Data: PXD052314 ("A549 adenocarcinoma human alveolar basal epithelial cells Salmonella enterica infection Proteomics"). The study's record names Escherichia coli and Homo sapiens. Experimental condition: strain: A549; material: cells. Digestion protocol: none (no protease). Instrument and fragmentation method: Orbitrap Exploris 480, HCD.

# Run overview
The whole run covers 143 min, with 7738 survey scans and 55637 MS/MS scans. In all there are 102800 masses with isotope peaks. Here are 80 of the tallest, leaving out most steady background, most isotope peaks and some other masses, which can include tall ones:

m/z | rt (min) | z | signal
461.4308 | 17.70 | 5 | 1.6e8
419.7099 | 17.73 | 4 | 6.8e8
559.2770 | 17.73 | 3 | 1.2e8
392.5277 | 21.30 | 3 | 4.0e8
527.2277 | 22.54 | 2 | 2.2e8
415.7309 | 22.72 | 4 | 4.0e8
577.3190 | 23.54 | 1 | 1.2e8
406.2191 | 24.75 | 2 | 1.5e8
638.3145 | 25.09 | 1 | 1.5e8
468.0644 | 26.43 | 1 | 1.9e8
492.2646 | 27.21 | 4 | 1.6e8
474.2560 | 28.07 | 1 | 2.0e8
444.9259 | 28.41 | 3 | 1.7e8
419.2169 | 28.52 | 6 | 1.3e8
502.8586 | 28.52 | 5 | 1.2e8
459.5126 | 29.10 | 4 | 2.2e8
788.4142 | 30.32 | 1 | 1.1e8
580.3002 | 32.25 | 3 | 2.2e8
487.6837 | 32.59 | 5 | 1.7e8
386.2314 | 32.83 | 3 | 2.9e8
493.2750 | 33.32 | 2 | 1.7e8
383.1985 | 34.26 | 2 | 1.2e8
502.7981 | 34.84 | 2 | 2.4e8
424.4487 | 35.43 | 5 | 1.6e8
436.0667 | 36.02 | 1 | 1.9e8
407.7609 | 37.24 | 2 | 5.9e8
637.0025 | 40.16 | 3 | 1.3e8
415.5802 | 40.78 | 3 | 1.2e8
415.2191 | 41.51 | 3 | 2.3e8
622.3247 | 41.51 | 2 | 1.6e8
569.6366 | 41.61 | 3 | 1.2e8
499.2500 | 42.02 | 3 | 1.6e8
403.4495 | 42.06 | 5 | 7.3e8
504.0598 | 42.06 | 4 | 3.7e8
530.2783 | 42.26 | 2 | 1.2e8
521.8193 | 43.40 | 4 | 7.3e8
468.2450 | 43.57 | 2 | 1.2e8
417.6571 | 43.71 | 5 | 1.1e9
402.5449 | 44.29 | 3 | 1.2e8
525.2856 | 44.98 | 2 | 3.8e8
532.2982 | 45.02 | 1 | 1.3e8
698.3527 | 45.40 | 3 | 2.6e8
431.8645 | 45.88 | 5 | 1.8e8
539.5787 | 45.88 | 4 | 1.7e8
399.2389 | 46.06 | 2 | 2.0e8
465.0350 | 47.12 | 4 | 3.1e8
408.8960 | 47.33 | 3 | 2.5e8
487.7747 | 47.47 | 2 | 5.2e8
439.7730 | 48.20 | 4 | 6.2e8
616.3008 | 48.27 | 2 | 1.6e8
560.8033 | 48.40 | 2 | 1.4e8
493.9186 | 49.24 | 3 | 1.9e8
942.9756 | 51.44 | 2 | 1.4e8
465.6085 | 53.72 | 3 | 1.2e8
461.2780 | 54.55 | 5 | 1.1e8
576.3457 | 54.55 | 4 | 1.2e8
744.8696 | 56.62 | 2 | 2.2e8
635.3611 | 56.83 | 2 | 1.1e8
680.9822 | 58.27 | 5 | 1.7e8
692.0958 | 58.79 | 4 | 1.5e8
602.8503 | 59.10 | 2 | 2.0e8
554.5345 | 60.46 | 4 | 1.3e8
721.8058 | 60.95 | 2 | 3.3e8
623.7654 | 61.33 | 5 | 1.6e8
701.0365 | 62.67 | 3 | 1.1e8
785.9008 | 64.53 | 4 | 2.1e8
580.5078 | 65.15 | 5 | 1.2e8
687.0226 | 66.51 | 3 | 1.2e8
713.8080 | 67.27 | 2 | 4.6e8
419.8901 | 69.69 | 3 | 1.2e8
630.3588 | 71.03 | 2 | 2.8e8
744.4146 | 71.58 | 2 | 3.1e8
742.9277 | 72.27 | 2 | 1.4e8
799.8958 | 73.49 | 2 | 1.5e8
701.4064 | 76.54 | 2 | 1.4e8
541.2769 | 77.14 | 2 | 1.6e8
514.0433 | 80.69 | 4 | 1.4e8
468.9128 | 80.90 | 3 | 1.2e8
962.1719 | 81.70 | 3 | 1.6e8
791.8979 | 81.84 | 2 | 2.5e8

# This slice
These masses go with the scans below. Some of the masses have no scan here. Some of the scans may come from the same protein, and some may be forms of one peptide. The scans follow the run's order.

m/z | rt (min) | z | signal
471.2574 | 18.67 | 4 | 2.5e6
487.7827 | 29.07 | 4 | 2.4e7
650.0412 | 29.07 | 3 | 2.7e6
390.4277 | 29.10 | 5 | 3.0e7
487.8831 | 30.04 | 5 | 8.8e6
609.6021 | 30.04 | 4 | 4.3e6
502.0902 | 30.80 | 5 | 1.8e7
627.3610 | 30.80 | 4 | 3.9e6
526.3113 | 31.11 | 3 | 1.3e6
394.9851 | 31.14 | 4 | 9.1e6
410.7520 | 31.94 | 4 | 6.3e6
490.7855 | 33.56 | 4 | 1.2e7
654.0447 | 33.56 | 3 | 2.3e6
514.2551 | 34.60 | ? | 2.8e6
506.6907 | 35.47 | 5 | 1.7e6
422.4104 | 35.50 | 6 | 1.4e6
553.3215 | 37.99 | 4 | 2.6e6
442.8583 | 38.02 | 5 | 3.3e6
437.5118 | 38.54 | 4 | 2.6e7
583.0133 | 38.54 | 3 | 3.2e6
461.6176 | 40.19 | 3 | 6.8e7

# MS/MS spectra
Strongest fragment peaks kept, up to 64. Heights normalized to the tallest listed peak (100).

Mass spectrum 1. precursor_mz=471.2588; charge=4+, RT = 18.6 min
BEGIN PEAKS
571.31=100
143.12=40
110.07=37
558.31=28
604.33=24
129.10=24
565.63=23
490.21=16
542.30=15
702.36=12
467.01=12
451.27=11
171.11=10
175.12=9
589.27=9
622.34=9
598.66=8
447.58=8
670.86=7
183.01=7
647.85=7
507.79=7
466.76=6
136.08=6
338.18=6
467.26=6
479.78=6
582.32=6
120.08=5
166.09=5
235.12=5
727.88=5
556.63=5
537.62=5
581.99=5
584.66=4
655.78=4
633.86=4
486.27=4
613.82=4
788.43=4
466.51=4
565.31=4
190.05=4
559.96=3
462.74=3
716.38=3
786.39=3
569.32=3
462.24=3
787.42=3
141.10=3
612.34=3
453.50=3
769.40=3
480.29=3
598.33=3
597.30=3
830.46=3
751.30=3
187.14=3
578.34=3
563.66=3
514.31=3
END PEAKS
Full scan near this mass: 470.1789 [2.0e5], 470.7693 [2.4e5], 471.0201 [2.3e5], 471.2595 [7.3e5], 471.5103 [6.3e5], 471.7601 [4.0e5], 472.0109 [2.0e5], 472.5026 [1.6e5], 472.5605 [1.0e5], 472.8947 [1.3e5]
Peak identities:
mz,ion
175.12,y1 +R
338.18,y2 +Y
451.27,y3 +L
787.42,y6 +QAH
507.79,y8++ +AR
558.31,y9++ +T
622.34,y10++ +Q
670.86,y11++ +P
447.58,y11+++
727.88,y12++ +N
537.62,y13+++ +R
571.31,y14+++ +T
604.33,y15+++ +V
453.50,y15++++
171.11,b2 +AV
542.30,b5 +TRN
612.34,b11++
647.85,b12++ +A
716.38,b13++ +H
613.82,y10-NH3++
143.12,a2
514.31,a5
466.76,prec-H2O++++
467.01,prec-NH3++++
110.07,imm(H)
136.08,imm(Y)
467.26,prec-NH3++++ isotope
Possible identities: {"AVTRNPQTARQAHLYR": "99%"}
Source protein: Pyruvate kinase PKM (PKM, P14618)

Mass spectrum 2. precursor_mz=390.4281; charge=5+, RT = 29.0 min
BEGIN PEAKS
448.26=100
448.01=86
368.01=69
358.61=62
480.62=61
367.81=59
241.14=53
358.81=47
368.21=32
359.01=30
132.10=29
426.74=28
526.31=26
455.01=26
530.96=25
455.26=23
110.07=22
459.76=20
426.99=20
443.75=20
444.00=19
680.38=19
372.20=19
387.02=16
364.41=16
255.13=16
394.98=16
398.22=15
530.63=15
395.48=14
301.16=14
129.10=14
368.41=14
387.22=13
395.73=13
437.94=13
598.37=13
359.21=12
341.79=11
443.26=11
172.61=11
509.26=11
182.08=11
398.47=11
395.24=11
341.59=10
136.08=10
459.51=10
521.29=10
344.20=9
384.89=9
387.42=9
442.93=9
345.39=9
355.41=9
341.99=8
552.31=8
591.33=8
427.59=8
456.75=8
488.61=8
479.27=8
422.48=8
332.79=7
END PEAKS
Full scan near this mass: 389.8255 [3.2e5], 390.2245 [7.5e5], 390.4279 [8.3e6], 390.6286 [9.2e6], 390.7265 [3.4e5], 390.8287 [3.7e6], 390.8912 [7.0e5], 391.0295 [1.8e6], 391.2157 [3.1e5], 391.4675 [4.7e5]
Peak identities:
mz,ion
132.10,y1 +I
437.94,y11+++
480.62,y12+++ +Q
526.31,y13+++ +H
301.16,b3 +GRS
372.20,b4 +A
509.26,b5 +H
255.13,b5++
344.20,a4
387.02,prec-NH3^5
110.07,imm(H)
136.08,imm(Y)
387.22,prec-NH3^5 isotope
387.42,prec-NH3^5 2nd isotope
Possible identities: {"GRSAHQVARYRPRAPII": "90%"}
Source protein: Pyruvate kinase PKM (PKM, P14618)

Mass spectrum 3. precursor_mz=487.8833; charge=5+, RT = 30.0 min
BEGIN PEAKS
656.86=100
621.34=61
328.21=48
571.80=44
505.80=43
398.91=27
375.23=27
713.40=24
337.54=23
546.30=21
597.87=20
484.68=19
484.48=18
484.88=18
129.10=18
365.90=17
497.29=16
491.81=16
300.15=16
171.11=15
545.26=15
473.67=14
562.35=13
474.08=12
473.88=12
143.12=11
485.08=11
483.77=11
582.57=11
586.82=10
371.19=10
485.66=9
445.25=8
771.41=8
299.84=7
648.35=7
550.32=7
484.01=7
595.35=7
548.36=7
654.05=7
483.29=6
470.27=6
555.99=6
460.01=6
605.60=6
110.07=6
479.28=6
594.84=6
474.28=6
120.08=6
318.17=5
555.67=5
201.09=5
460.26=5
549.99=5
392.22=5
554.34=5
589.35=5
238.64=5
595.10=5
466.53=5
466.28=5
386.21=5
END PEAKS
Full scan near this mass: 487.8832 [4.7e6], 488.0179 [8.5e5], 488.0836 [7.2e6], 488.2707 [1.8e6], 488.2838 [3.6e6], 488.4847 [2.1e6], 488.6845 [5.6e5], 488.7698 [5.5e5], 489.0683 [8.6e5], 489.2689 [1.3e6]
Peak identities:
mz,ion
445.25,y4
546.30,y5 +T
771.41,y7 +PQ
386.21,y7++
571.80,y10++ +TRN
621.34,y11++ +V
656.86,y12++ +A
713.40,y13++ +I
654.05,y18+++
238.64,b3++ +RYR
299.84,b7+++
505.80,b8++ +I
337.54,b8+++
562.35,b9++ +I
375.23,b9+++
597.87,b10++ +A
398.91,b10+++
555.67,b14+++
201.09,y2-NH3
648.35,y12-NH3++
392.22,b6-NH3++
497.29,b8-NH3++
589.35,b10-NH3++
484.48,prec-NH3^5
143.12,AV-CO internal
171.11,AV internal
484.68,prec-NH3^5 isotope
484.88,prec-NH3^5 2nd isotope
485.08,prec-NH3^5 3rd isotope
Possible identities: {"RYRPRAPIIAVTRNPQTARQA": "90%"}
Source protein: Pyruvate kinase PKM (PKM, P14618)

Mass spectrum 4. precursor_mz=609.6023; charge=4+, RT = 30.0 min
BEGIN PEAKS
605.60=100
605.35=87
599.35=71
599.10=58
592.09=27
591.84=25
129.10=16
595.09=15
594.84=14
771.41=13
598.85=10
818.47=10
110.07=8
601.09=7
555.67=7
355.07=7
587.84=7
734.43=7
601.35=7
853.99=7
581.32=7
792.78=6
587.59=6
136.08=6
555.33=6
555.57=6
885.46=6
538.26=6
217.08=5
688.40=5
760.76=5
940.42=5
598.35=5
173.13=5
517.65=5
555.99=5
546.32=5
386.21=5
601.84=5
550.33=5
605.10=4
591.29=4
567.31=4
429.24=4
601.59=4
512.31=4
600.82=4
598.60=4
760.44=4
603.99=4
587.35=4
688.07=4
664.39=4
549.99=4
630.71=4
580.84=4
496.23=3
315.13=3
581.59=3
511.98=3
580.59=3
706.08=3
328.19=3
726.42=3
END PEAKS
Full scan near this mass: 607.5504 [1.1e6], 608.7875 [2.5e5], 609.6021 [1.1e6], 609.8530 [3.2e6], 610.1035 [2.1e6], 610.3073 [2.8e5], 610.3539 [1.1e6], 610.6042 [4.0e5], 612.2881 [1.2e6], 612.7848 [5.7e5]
The same neutral mass as scan 3, in a different charge state and at about the same time. The peaks in common include that scan's b14+++, y7 and y7++.
Peak identities:
mz,ion
771.41,y7
386.21,y7++
885.46,y8 +N
818.47,y15++
853.99,y16++ +A
706.08,y19+++ +RPR
760.44,y20+++ +Y
517.65,b13+++
555.67,b14+++ +N
630.71,b16+++ +PQ
664.39,b17+++ +T
688.07,b18+++ +A
605.10,prec-H2O++++
605.35,prec-NH3++++
136.08,imm(Y)
605.60,prec-NH3++++ isotope
688.40,b18+++ isotope
Possible identities: {"RYRPRAPIIAVTRNPQTARQA": "90%"}
Source protein: Pyruvate kinase PKM (PKM, P14618)

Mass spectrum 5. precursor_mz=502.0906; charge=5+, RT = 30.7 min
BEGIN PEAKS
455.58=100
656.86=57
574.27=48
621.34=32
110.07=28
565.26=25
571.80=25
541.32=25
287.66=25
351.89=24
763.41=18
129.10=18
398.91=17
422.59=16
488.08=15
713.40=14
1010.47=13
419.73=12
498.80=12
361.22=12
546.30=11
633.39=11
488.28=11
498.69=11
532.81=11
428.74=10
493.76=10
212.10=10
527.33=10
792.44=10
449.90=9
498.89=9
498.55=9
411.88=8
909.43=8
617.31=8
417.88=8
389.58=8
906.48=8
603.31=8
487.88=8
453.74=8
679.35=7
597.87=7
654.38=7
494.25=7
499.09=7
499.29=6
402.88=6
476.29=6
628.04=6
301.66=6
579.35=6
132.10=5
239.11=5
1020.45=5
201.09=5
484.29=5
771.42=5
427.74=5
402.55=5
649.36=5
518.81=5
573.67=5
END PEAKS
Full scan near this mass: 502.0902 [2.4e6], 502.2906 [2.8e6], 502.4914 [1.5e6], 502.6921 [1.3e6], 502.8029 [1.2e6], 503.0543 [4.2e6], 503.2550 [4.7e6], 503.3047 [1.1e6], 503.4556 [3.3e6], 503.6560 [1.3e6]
Compared with scan 3, the neutral mass is about 71.04 Da heavier. Shared peaks include that scan's y5, y7, y10++, y11++, y12++ and y13++. Shifted by that mass, divided by the ion's charge: that scan's b8++ to 541.32 (b9++ here), b8+++ to 361.22 (b9+++ here), b9++ to 597.87 (b10++ here), b9+++ to 398.91 (b10+++ here), b10++ to 633.39 (b11++ here).
Peak identities:
mz,ion
546.30,y5
771.42,y7 +PQ
571.80,y10++ +TRN
621.34,y11++ +V
656.86,y12++ +A
713.40,y13++ +I
487.88,y21^5
541.32,b9++
361.22,b9+++
597.87,b10++ +I
398.91,b10+++
633.39,b11++ +A
422.59,b11+++
579.35,b15+++
654.38,b17+++ +PQ
201.09,y2-NH3
427.74,b7-NH3++
532.81,b9-NH3++
498.69,prec-NH3^5
488.08,y21^5 isotope
488.28,y21^5 2nd isotope
498.89,prec-NH3^5 isotope
499.09,prec-NH3^5 2nd isotope
Possible identities: {"ARYRPRAPIIAVTRNPQTARQA": "90%"}
Source protein: Pyruvate kinase PKM (PKM, P14618)

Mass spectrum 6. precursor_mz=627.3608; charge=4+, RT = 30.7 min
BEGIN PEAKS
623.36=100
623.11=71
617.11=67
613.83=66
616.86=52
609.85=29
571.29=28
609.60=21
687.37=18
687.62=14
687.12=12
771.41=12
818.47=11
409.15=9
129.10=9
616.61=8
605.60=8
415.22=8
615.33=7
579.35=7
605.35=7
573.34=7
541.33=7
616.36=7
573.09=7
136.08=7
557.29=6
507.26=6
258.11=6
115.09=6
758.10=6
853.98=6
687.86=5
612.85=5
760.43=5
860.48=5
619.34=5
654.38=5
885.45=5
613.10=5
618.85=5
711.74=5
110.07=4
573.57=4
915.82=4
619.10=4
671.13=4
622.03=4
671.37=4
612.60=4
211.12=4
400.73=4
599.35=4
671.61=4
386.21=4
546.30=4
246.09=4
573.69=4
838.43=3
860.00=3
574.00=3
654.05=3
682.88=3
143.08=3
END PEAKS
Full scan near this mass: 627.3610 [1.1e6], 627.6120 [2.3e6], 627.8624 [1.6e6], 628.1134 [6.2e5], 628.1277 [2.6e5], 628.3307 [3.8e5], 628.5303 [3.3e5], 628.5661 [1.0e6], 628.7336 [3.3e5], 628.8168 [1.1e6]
The same neutral mass as scan 5, at another charge and at about the same time. Recurring here: that scan's b15+++, b17+++, y5 and y7.
Peak identities:
mz,ion
546.30,y5
771.41,y7 +PQ
386.21,y7++
885.45,y8 +N
818.47,y15++
853.98,y16++ +A
654.05,y18+++ +PR
760.43,y20+++ +YR
609.60,y21++++ +R
400.73,b6++
579.35,b15+++
654.38,b17+++ +PQ
711.74,b19+++ +TA
211.12,b2-NH3
860.00,b15-NH3++
623.11,prec-NH3++++
136.08,imm(Y)
609.85,y21++++ isotope
623.36,prec-NH3++++ isotope
Possible identities: {"ARYRPRAPIIAVTRNPQTARQA": "90%"}
Source protein: Pyruvate kinase PKM (PKM, P14618)

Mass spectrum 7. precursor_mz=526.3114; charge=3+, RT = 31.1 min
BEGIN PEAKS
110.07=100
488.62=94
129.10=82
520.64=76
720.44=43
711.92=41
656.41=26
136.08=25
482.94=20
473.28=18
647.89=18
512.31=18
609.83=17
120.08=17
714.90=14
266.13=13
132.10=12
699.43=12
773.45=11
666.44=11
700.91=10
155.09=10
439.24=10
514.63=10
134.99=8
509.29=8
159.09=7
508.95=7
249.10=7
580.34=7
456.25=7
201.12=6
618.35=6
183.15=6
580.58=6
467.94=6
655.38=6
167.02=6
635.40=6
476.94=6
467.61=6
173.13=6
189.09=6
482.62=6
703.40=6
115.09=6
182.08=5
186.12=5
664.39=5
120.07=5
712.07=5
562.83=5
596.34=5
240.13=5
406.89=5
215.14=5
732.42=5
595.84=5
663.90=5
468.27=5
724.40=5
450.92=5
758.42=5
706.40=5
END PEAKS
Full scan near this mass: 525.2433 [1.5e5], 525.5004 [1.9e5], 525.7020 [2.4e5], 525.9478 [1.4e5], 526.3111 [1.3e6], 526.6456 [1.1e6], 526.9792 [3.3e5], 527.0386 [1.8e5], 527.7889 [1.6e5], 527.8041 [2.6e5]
Peak identities:
mz,ion
132.10,y1 +I
666.44,y6
656.41,y11++
720.44,y12++ +Q
266.13,b2 +HQ
456.25,b7++
618.35,b10++ +PRA
647.89,y11-NH3++
711.92,y12-NH3++
249.10,b2-NH3
609.83,b10-NH3++
714.90,b12-NH3++
520.64,prec-NH3+++
110.07,imm(H)
136.08,imm(Y)
Possible identities: {"HQVARYRPRAPII": "90%"}
Source protein: Pyruvate kinase PKM (PKM, P14618)

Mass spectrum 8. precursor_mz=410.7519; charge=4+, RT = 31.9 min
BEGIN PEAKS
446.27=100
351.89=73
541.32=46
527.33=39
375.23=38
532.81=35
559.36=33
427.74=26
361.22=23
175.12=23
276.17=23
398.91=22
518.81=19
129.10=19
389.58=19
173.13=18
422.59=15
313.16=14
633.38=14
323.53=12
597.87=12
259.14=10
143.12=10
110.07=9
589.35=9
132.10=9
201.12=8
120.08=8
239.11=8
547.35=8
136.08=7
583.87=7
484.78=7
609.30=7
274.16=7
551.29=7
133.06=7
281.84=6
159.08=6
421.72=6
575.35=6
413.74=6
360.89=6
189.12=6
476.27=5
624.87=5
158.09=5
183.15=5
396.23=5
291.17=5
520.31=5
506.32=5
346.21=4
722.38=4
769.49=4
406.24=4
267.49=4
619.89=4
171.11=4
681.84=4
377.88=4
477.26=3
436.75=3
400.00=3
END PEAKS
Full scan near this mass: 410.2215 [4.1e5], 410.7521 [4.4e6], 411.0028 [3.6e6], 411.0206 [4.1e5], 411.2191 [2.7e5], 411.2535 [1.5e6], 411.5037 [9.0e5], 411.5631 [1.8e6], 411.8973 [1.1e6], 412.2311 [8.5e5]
Compared with scan 5, this peptide measures about 866.44 Da lighter. The peaks in common include scan 5's b9++, b9+++, b10++, b10+++, b11++ and b11+++.
Peak identities:
mz,ion
175.12,y1 +R
276.17,y2 +T
375.23,y3 +V
446.27,y4 +A
559.36,y5 +I
769.49,y7 +PI
547.35,y10++ +PRA
274.16,b4++
267.49,b6+++ +PR
291.17,b7+++ +A
484.78,b8++ +P
323.53,b8+++
541.32,b9++ +I
361.22,b9+++
597.87,b10++ +I
398.91,b10+++
633.38,b11++ +A
422.59,b11+++
158.09,y1-NH3
259.14,y2-NH3
427.74,b7-NH3++
476.27,b8-NH3++
532.81,b9-NH3++
589.35,b10-NH3++
624.87,b11-NH3++
143.12,AV-CO internal
171.11,AV internal
173.13,VT-CO internal
201.12,VT internal
136.08,imm(Y)
Possible identities: {"ARYRPRAPIIAVTR": "99%"}
Source protein: Pyruvate kinase PKM (PKM, P14618)

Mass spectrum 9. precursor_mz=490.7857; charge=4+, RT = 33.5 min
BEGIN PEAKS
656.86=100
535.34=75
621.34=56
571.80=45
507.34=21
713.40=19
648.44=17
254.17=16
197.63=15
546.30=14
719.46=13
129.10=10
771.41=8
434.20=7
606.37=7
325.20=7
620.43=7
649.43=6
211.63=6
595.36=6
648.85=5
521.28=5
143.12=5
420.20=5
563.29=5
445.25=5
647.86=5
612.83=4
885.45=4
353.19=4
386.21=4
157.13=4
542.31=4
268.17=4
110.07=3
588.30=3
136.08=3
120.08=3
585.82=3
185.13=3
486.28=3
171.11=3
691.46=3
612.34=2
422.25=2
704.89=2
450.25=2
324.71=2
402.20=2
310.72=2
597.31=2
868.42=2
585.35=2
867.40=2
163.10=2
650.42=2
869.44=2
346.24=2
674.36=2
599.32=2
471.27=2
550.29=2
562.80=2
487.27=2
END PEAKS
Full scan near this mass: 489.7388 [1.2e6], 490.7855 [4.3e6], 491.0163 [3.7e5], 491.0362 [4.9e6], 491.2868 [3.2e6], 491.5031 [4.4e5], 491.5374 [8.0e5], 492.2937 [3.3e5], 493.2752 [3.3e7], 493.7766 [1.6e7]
Against scan 4, the neutral mass is about 475.27 Da lighter. The peaks in common include that scan's y7, y7++ and y8.
Peak identities:
mz,ion
445.25,y4
546.30,y5 +T
674.36,y6 +Q
771.41,y7 +P
386.21,y7++
885.45,y8 +N
521.28,y9++ +R
571.80,y10++ +T
621.34,y11++ +V
656.86,y12++ +A
713.40,y13++ +I
325.20,b3 +PRA
163.10,b3++
422.25,b4 +P
211.63,b4++
535.34,b5 +I
268.17,b5++
324.71,b6++ +I
719.46,b7 +A
595.36,b11++
868.42,y8-NH3
562.80,y10-H2O++
563.29,y10-NH3++
612.34,y11-H2O++
647.86,y12-H2O++
704.89,y13-NH3++
507.34,a5
691.46,a7
486.28,prec-H2O++++
143.12,AV-CO internal
157.13,IA-CO internal
171.11,AV internal
185.13,IA internal
471.27,VTRN internal
Possible identities: {"PRAPIIAVTRNPQTARQA": "99%"}
Source protein: Pyruvate kinase PKM (PKM, P14618)

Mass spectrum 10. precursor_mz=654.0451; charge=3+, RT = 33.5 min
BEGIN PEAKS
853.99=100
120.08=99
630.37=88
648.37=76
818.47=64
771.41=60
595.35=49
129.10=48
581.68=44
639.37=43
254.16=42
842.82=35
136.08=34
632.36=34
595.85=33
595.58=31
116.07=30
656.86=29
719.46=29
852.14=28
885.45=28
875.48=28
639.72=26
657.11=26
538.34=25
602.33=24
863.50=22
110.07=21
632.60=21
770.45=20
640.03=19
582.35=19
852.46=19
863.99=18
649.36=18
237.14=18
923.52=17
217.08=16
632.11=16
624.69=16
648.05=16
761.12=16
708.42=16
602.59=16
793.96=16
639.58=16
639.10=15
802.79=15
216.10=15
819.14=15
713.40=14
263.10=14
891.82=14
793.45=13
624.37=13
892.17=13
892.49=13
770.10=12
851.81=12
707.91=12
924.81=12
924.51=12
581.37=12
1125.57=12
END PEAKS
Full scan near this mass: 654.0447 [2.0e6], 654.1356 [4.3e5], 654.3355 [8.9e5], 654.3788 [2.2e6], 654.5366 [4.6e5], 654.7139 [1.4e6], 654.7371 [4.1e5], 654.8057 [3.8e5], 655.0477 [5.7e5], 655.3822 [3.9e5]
Same neutral mass as scan 9, at another charge and at about the same time. Shared peaks include scan 9's b7, b11++, y7, y8, y12++ and y13++.
Peak identities:
mz,ion
771.41,y7
885.45,y8 +N
656.86,y12++
713.40,y13++ +I
818.47,y15++ +PI
853.99,y16++ +A
254.16,b2 +PR
719.46,b7
538.34,b10++ +VTR
595.35,b11++ +N
707.91,b13++ +PQ
793.96,b15++ +TA
1125.57,y10-NH3
923.52,y17-NH3++
237.14,b2-NH3
863.50,b16-NH3++
648.05,prec-H2O+++
648.37,prec-NH3+++
708.42,b13++ isotope
Possible identities: {"PRAPIIAVTRNPQTARQA": "99%"}
Source protein: Pyruvate kinase PKM (PKM, P14618)

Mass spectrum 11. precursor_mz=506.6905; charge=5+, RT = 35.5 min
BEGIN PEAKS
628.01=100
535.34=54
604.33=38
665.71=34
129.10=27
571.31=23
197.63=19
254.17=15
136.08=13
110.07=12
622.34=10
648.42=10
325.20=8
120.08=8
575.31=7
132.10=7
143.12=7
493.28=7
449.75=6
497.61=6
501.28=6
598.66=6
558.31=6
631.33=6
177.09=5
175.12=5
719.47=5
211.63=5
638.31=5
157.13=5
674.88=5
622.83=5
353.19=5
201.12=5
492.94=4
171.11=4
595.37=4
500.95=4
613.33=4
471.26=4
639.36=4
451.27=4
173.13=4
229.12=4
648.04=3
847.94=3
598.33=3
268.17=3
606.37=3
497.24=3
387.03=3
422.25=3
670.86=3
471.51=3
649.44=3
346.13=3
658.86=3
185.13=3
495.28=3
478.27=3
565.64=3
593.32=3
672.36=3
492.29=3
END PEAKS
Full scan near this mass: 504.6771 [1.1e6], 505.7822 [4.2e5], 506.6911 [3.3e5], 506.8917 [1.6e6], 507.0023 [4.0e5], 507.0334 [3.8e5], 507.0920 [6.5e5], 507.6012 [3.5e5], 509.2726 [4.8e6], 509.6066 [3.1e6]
Relative to scan 9, the neutral mass is about 569.30 Da heavier. The peaks in common include that scan's b3, b4, b4++, b5, b5++ and b11++. Shifted by that mass, divided by the ion's charge: scan 9's y7++ to 670.86 (y11++ here).
Peak identities:
mz,ion
175.12,y1 +R
451.27,y3 +LY
558.31,y9++
622.34,y10++ +Q
670.86,y11++ +P
571.31,y14+++ +TRN
604.33,y15+++ +V
628.01,y16+++ +A
665.71,y17+++ +I
325.20,b3 +PRA
422.25,b4 +P
211.63,b4++
535.34,b5 +I
268.17,b5++
648.42,b6 +I
595.37,b11++
648.04,b18+++
613.33,y10-H2O++
847.94,y14-NH3++
143.12,AV-CO internal
157.13,IA-CO internal
171.11,AV internal
173.13,VT-CO internal
185.13,IA internal
201.12,VT internal
110.07,imm(H)
136.08,imm(Y)
Possible identities: {"PRAPIIAVTRNPQTARQAHLYR": "99%"}
Source protein: Pyruvate kinase PKM (PKM, P14618)

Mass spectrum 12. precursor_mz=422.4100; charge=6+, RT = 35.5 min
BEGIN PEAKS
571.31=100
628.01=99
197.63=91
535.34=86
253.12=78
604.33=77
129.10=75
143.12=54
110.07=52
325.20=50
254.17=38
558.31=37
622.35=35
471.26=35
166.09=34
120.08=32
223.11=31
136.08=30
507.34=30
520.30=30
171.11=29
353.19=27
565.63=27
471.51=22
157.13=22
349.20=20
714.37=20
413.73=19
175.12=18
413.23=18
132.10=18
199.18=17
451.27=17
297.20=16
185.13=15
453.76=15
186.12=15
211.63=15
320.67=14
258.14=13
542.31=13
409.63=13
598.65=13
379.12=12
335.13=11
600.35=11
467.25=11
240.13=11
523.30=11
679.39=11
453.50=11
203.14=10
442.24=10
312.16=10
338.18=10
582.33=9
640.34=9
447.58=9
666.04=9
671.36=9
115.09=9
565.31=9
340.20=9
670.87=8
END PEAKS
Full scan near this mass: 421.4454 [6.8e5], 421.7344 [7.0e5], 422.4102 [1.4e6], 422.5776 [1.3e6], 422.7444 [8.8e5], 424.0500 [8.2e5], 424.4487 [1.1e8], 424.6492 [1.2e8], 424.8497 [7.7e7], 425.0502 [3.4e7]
The same neutral mass as scan 11, at another charge and at about the same time. The peaks in common include that scan's b5, y1, y3, y9++, y11++, y14+++, y15+++ and y16+++.
Peak identities:
mz,ion
175.12,y1 +R
338.18,y2 +Y
451.27,y3 +L
558.31,y9++
670.87,y11++ +PQ
447.58,y11+++
571.31,y14+++ +TRN
604.33,y15+++ +V
628.01,y16+++ +A
325.20,b3 +PRA
211.63,b4++ +P
535.34,b5 +I
297.20,a3
507.34,a5
110.07,imm(H)
136.08,imm(Y)
671.36,y11++ isotope
Possible identities: {"PRAPIIAVTRNPQTARQAHLYR": "99%"}
Source protein: Pyruvate kinase PKM (PKM, P14618)

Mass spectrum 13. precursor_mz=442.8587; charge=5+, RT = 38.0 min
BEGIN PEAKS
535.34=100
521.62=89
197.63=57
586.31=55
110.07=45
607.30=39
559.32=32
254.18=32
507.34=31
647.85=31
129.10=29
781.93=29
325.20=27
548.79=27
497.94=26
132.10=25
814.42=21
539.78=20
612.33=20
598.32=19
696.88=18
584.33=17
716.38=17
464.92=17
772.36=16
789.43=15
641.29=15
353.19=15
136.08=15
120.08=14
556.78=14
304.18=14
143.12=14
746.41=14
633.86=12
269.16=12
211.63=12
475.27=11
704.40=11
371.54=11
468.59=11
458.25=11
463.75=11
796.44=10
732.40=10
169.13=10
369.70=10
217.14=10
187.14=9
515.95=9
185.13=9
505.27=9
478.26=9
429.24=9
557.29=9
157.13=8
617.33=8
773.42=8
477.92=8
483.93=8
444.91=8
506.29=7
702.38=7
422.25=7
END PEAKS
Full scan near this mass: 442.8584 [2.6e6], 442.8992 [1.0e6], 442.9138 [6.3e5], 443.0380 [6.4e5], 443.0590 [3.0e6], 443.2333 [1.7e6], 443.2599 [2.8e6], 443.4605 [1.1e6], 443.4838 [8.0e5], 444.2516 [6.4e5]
Compared with scan 9, the neutral mass is about 250.14 Da heavier. The peaks in common include that scan's b3, b4, b4++ and b5. Shifted by that mass, divided by the ion's charge: scan 9's y5 to 796.44 (y7 here), y10++ to 696.88 (y12++ here), y11++ to 746.41 (y13++ here), y12++ to 781.93 (y14++ here).
Peak identities:
mz,ion
132.10,y1 +L
269.16,y2 +H
796.44,y7
696.88,y12++
464.92,y12+++
746.41,y13++ +V
497.94,y13+++
781.93,y14++ +A
521.62,y14+++
559.32,y15+++ +I
325.20,b3 +PRA
422.25,b4 +P
211.63,b4++
535.34,b5 +I
773.42,y14-NH3++
507.34,a5
110.07,imm(H)
Possible identities: {"PRAPIIAVTRNPQTARQAHL": "90%"}
Source protein: Pyruvate kinase PKM (PKM, P14618)

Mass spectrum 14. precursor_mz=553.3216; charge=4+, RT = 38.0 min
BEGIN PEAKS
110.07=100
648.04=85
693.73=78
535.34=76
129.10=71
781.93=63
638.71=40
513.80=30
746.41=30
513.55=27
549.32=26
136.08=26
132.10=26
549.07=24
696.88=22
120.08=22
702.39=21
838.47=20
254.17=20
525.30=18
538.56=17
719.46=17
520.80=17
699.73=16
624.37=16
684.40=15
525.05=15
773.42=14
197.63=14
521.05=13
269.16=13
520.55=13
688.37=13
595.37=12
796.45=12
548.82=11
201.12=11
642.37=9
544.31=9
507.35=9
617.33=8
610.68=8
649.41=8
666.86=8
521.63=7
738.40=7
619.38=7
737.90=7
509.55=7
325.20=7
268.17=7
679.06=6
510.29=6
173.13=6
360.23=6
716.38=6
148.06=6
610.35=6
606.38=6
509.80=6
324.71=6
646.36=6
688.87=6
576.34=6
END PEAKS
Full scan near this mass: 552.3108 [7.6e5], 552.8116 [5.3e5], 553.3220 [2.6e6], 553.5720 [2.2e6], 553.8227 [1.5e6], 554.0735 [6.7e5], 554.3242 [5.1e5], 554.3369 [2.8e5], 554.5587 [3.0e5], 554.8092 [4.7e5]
The same neutral mass as scan 13, in a different charge state and at about the same time. The peaks in common include scan 13's b5, y1, y2, y7, y12++, y13++, y14++ and y14+++.
Peak identities:
mz,ion
132.10,y1 +L
269.16,y2 +H
624.37,y5 +RQA
796.45,y7 +TA
646.36,y11++
696.88,y12++ +T
746.41,y13++ +V
781.93,y14++ +A
521.63,y14+++
838.47,y15++ +I
325.20,b3 +PRA
535.34,b5 +PI
268.17,b5++
324.71,b6++ +I
719.46,b7 +A
360.23,b7++
595.37,b11++
648.04,b18+++
693.73,b19+++ +H
737.90,y13-NH3++
773.42,y14-NH3++
548.82,prec-H2O++++
549.07,prec-NH3++++
173.13,VT-CO internal
201.12,VT internal
110.07,imm(H)
549.32,prec-NH3++++ isotope
738.40,y13-NH3++ isotope
Possible identities: {"PRAPIIAVTRNPQTARQAHL": "99%"}
Source protein: Pyruvate kinase PKM (PKM, P14618)

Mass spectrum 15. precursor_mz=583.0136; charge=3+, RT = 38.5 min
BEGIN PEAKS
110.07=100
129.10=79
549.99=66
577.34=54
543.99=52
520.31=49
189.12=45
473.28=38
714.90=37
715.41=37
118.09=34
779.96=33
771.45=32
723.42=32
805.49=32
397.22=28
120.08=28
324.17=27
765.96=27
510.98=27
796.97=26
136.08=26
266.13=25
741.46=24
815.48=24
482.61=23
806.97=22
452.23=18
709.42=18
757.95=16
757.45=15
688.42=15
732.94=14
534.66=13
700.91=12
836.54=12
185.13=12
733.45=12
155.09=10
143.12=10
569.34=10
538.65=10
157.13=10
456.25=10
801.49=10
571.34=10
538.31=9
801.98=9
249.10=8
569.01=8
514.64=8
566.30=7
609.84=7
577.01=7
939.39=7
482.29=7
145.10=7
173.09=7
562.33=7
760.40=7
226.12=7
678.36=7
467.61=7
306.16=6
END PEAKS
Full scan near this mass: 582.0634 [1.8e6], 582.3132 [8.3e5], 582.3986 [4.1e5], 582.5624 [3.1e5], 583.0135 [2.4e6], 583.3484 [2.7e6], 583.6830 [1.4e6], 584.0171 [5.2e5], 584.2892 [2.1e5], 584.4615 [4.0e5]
Relative to scan 7, the neutral mass is about 170.11 Da heavier. Recurring here: that scan's b2 and b7++. Shifted by that mass, divided by the ion's charge: that scan's y6 to 836.54 (y8 here), y11++ to 741.46 (y13++ here), y12++ to 805.49 (y14++ here).
Peak identities:
mz,ion
118.09,y1 +V
189.12,y2 +A
836.54,y8
741.46,y13++
805.49,y14++ +Q
266.13,b2 +HQ
456.25,b7++
723.42,b12++
779.96,b13++ +I
815.48,b14++ +A
732.94,y13-NH3++
796.97,y14-NH3++
249.10,b2-NH3
609.84,b10-NH3++
714.90,b12-NH3++
771.45,b13-NH3++
806.97,b14-NH3++
577.01,prec-H2O+++
577.34,prec-NH3+++
157.13,IA-CO internal
185.13,IA internal
110.07,imm(H)
136.08,imm(Y)
715.41,b12-NH3++ isotope
Possible identities: {"HQVARYRPRAPIIAV": "90%"}
Source protein: Pyruvate kinase PKM (PKM, P14618)

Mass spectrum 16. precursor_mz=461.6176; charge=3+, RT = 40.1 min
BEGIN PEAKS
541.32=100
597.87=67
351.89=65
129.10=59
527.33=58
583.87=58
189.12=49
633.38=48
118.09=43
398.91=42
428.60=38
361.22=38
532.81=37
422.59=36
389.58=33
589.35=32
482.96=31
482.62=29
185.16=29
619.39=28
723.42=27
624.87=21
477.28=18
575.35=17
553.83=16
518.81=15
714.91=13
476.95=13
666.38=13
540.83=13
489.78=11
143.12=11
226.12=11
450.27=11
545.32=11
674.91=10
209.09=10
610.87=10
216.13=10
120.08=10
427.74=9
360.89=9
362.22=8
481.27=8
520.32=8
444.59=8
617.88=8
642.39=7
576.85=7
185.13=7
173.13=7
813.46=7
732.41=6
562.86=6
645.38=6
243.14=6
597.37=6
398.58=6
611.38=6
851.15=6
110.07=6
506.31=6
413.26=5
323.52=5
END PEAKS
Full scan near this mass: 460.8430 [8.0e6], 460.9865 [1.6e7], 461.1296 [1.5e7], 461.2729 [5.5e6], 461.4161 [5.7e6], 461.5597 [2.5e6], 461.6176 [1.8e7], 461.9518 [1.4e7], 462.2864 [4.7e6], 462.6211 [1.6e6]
Compared with scan 8, the neutral mass is about 257.15 Da lighter. Recurring here: that scan's b9++, b10++ and b11++. Moved by the same mass: that scan's y3 to 118.09 (y1 here), y4 to 189.12 (y2 here).
Peak identities:
mz,ion
118.09,y1 +V
189.12,y2 +A
541.32,b9++
597.87,b10++ +I
633.38,b11++ +A
427.74,b7-NH3++
532.81,b9-NH3++
589.35,b10-NH3++
624.87,b11-NH3++
Possible identities: {"ARYRPRAPIIAV": "75%"}
Source protein: Pyruvate kinase PKM (PKM, P14618), if the peptide is right

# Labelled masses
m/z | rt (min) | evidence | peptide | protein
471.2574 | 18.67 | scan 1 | AVTRNPQTARQAHLYR | PKM
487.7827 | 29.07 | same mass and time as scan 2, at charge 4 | GRSAHQVARYRPRAPII | PKM
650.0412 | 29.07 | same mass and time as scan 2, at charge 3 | GRSAHQVARYRPRAPII | PKM
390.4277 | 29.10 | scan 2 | GRSAHQVARYRPRAPII | PKM
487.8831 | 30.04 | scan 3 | RYRPRAPIIAVTRNPQTARQA | PKM
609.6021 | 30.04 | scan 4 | RYRPRAPIIAVTRNPQTARQA | PKM
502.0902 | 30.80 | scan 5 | ARYRPRAPIIAVTRNPQTARQA | PKM
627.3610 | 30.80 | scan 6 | ARYRPRAPIIAVTRNPQTARQA | PKM
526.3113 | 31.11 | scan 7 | HQVARYRPRAPII | PKM
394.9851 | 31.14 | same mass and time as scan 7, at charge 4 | HQVARYRPRAPII | PKM
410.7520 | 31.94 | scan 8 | ARYRPRAPIIAVTR | PKM
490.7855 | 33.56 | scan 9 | PRAPIIAVTRNPQTARQA | PKM
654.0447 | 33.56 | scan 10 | PRAPIIAVTRNPQTARQA | PKM
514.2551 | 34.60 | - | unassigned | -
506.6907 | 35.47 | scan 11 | PRAPIIAVTRNPQTARQAHLYR | PKM
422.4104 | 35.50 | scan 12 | PRAPIIAVTRNPQTARQAHLYR | PKM
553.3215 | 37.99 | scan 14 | PRAPIIAVTRNPQTARQAHL | PKM
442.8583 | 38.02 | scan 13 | PRAPIIAVTRNPQTARQAHL | PKM
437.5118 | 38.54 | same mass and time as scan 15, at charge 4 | HQVARYRPRAPIIAV | PKM
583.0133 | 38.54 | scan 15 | HQVARYRPRAPIIAV | PKM
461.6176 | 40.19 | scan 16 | ARYRPRAPIIAV (uncertain) | PKM, if the peptide is right

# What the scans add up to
- Scans 1, 2, 3, 4, 5, 6, 7, 8, 9, 10, 11, 12, 13, 14 and 15: 10 peptides of Pyruvate kinase PKM (PKM, P14618). These scans cover residues 435-467 of its 531 residues. Scan 16 may belong here too.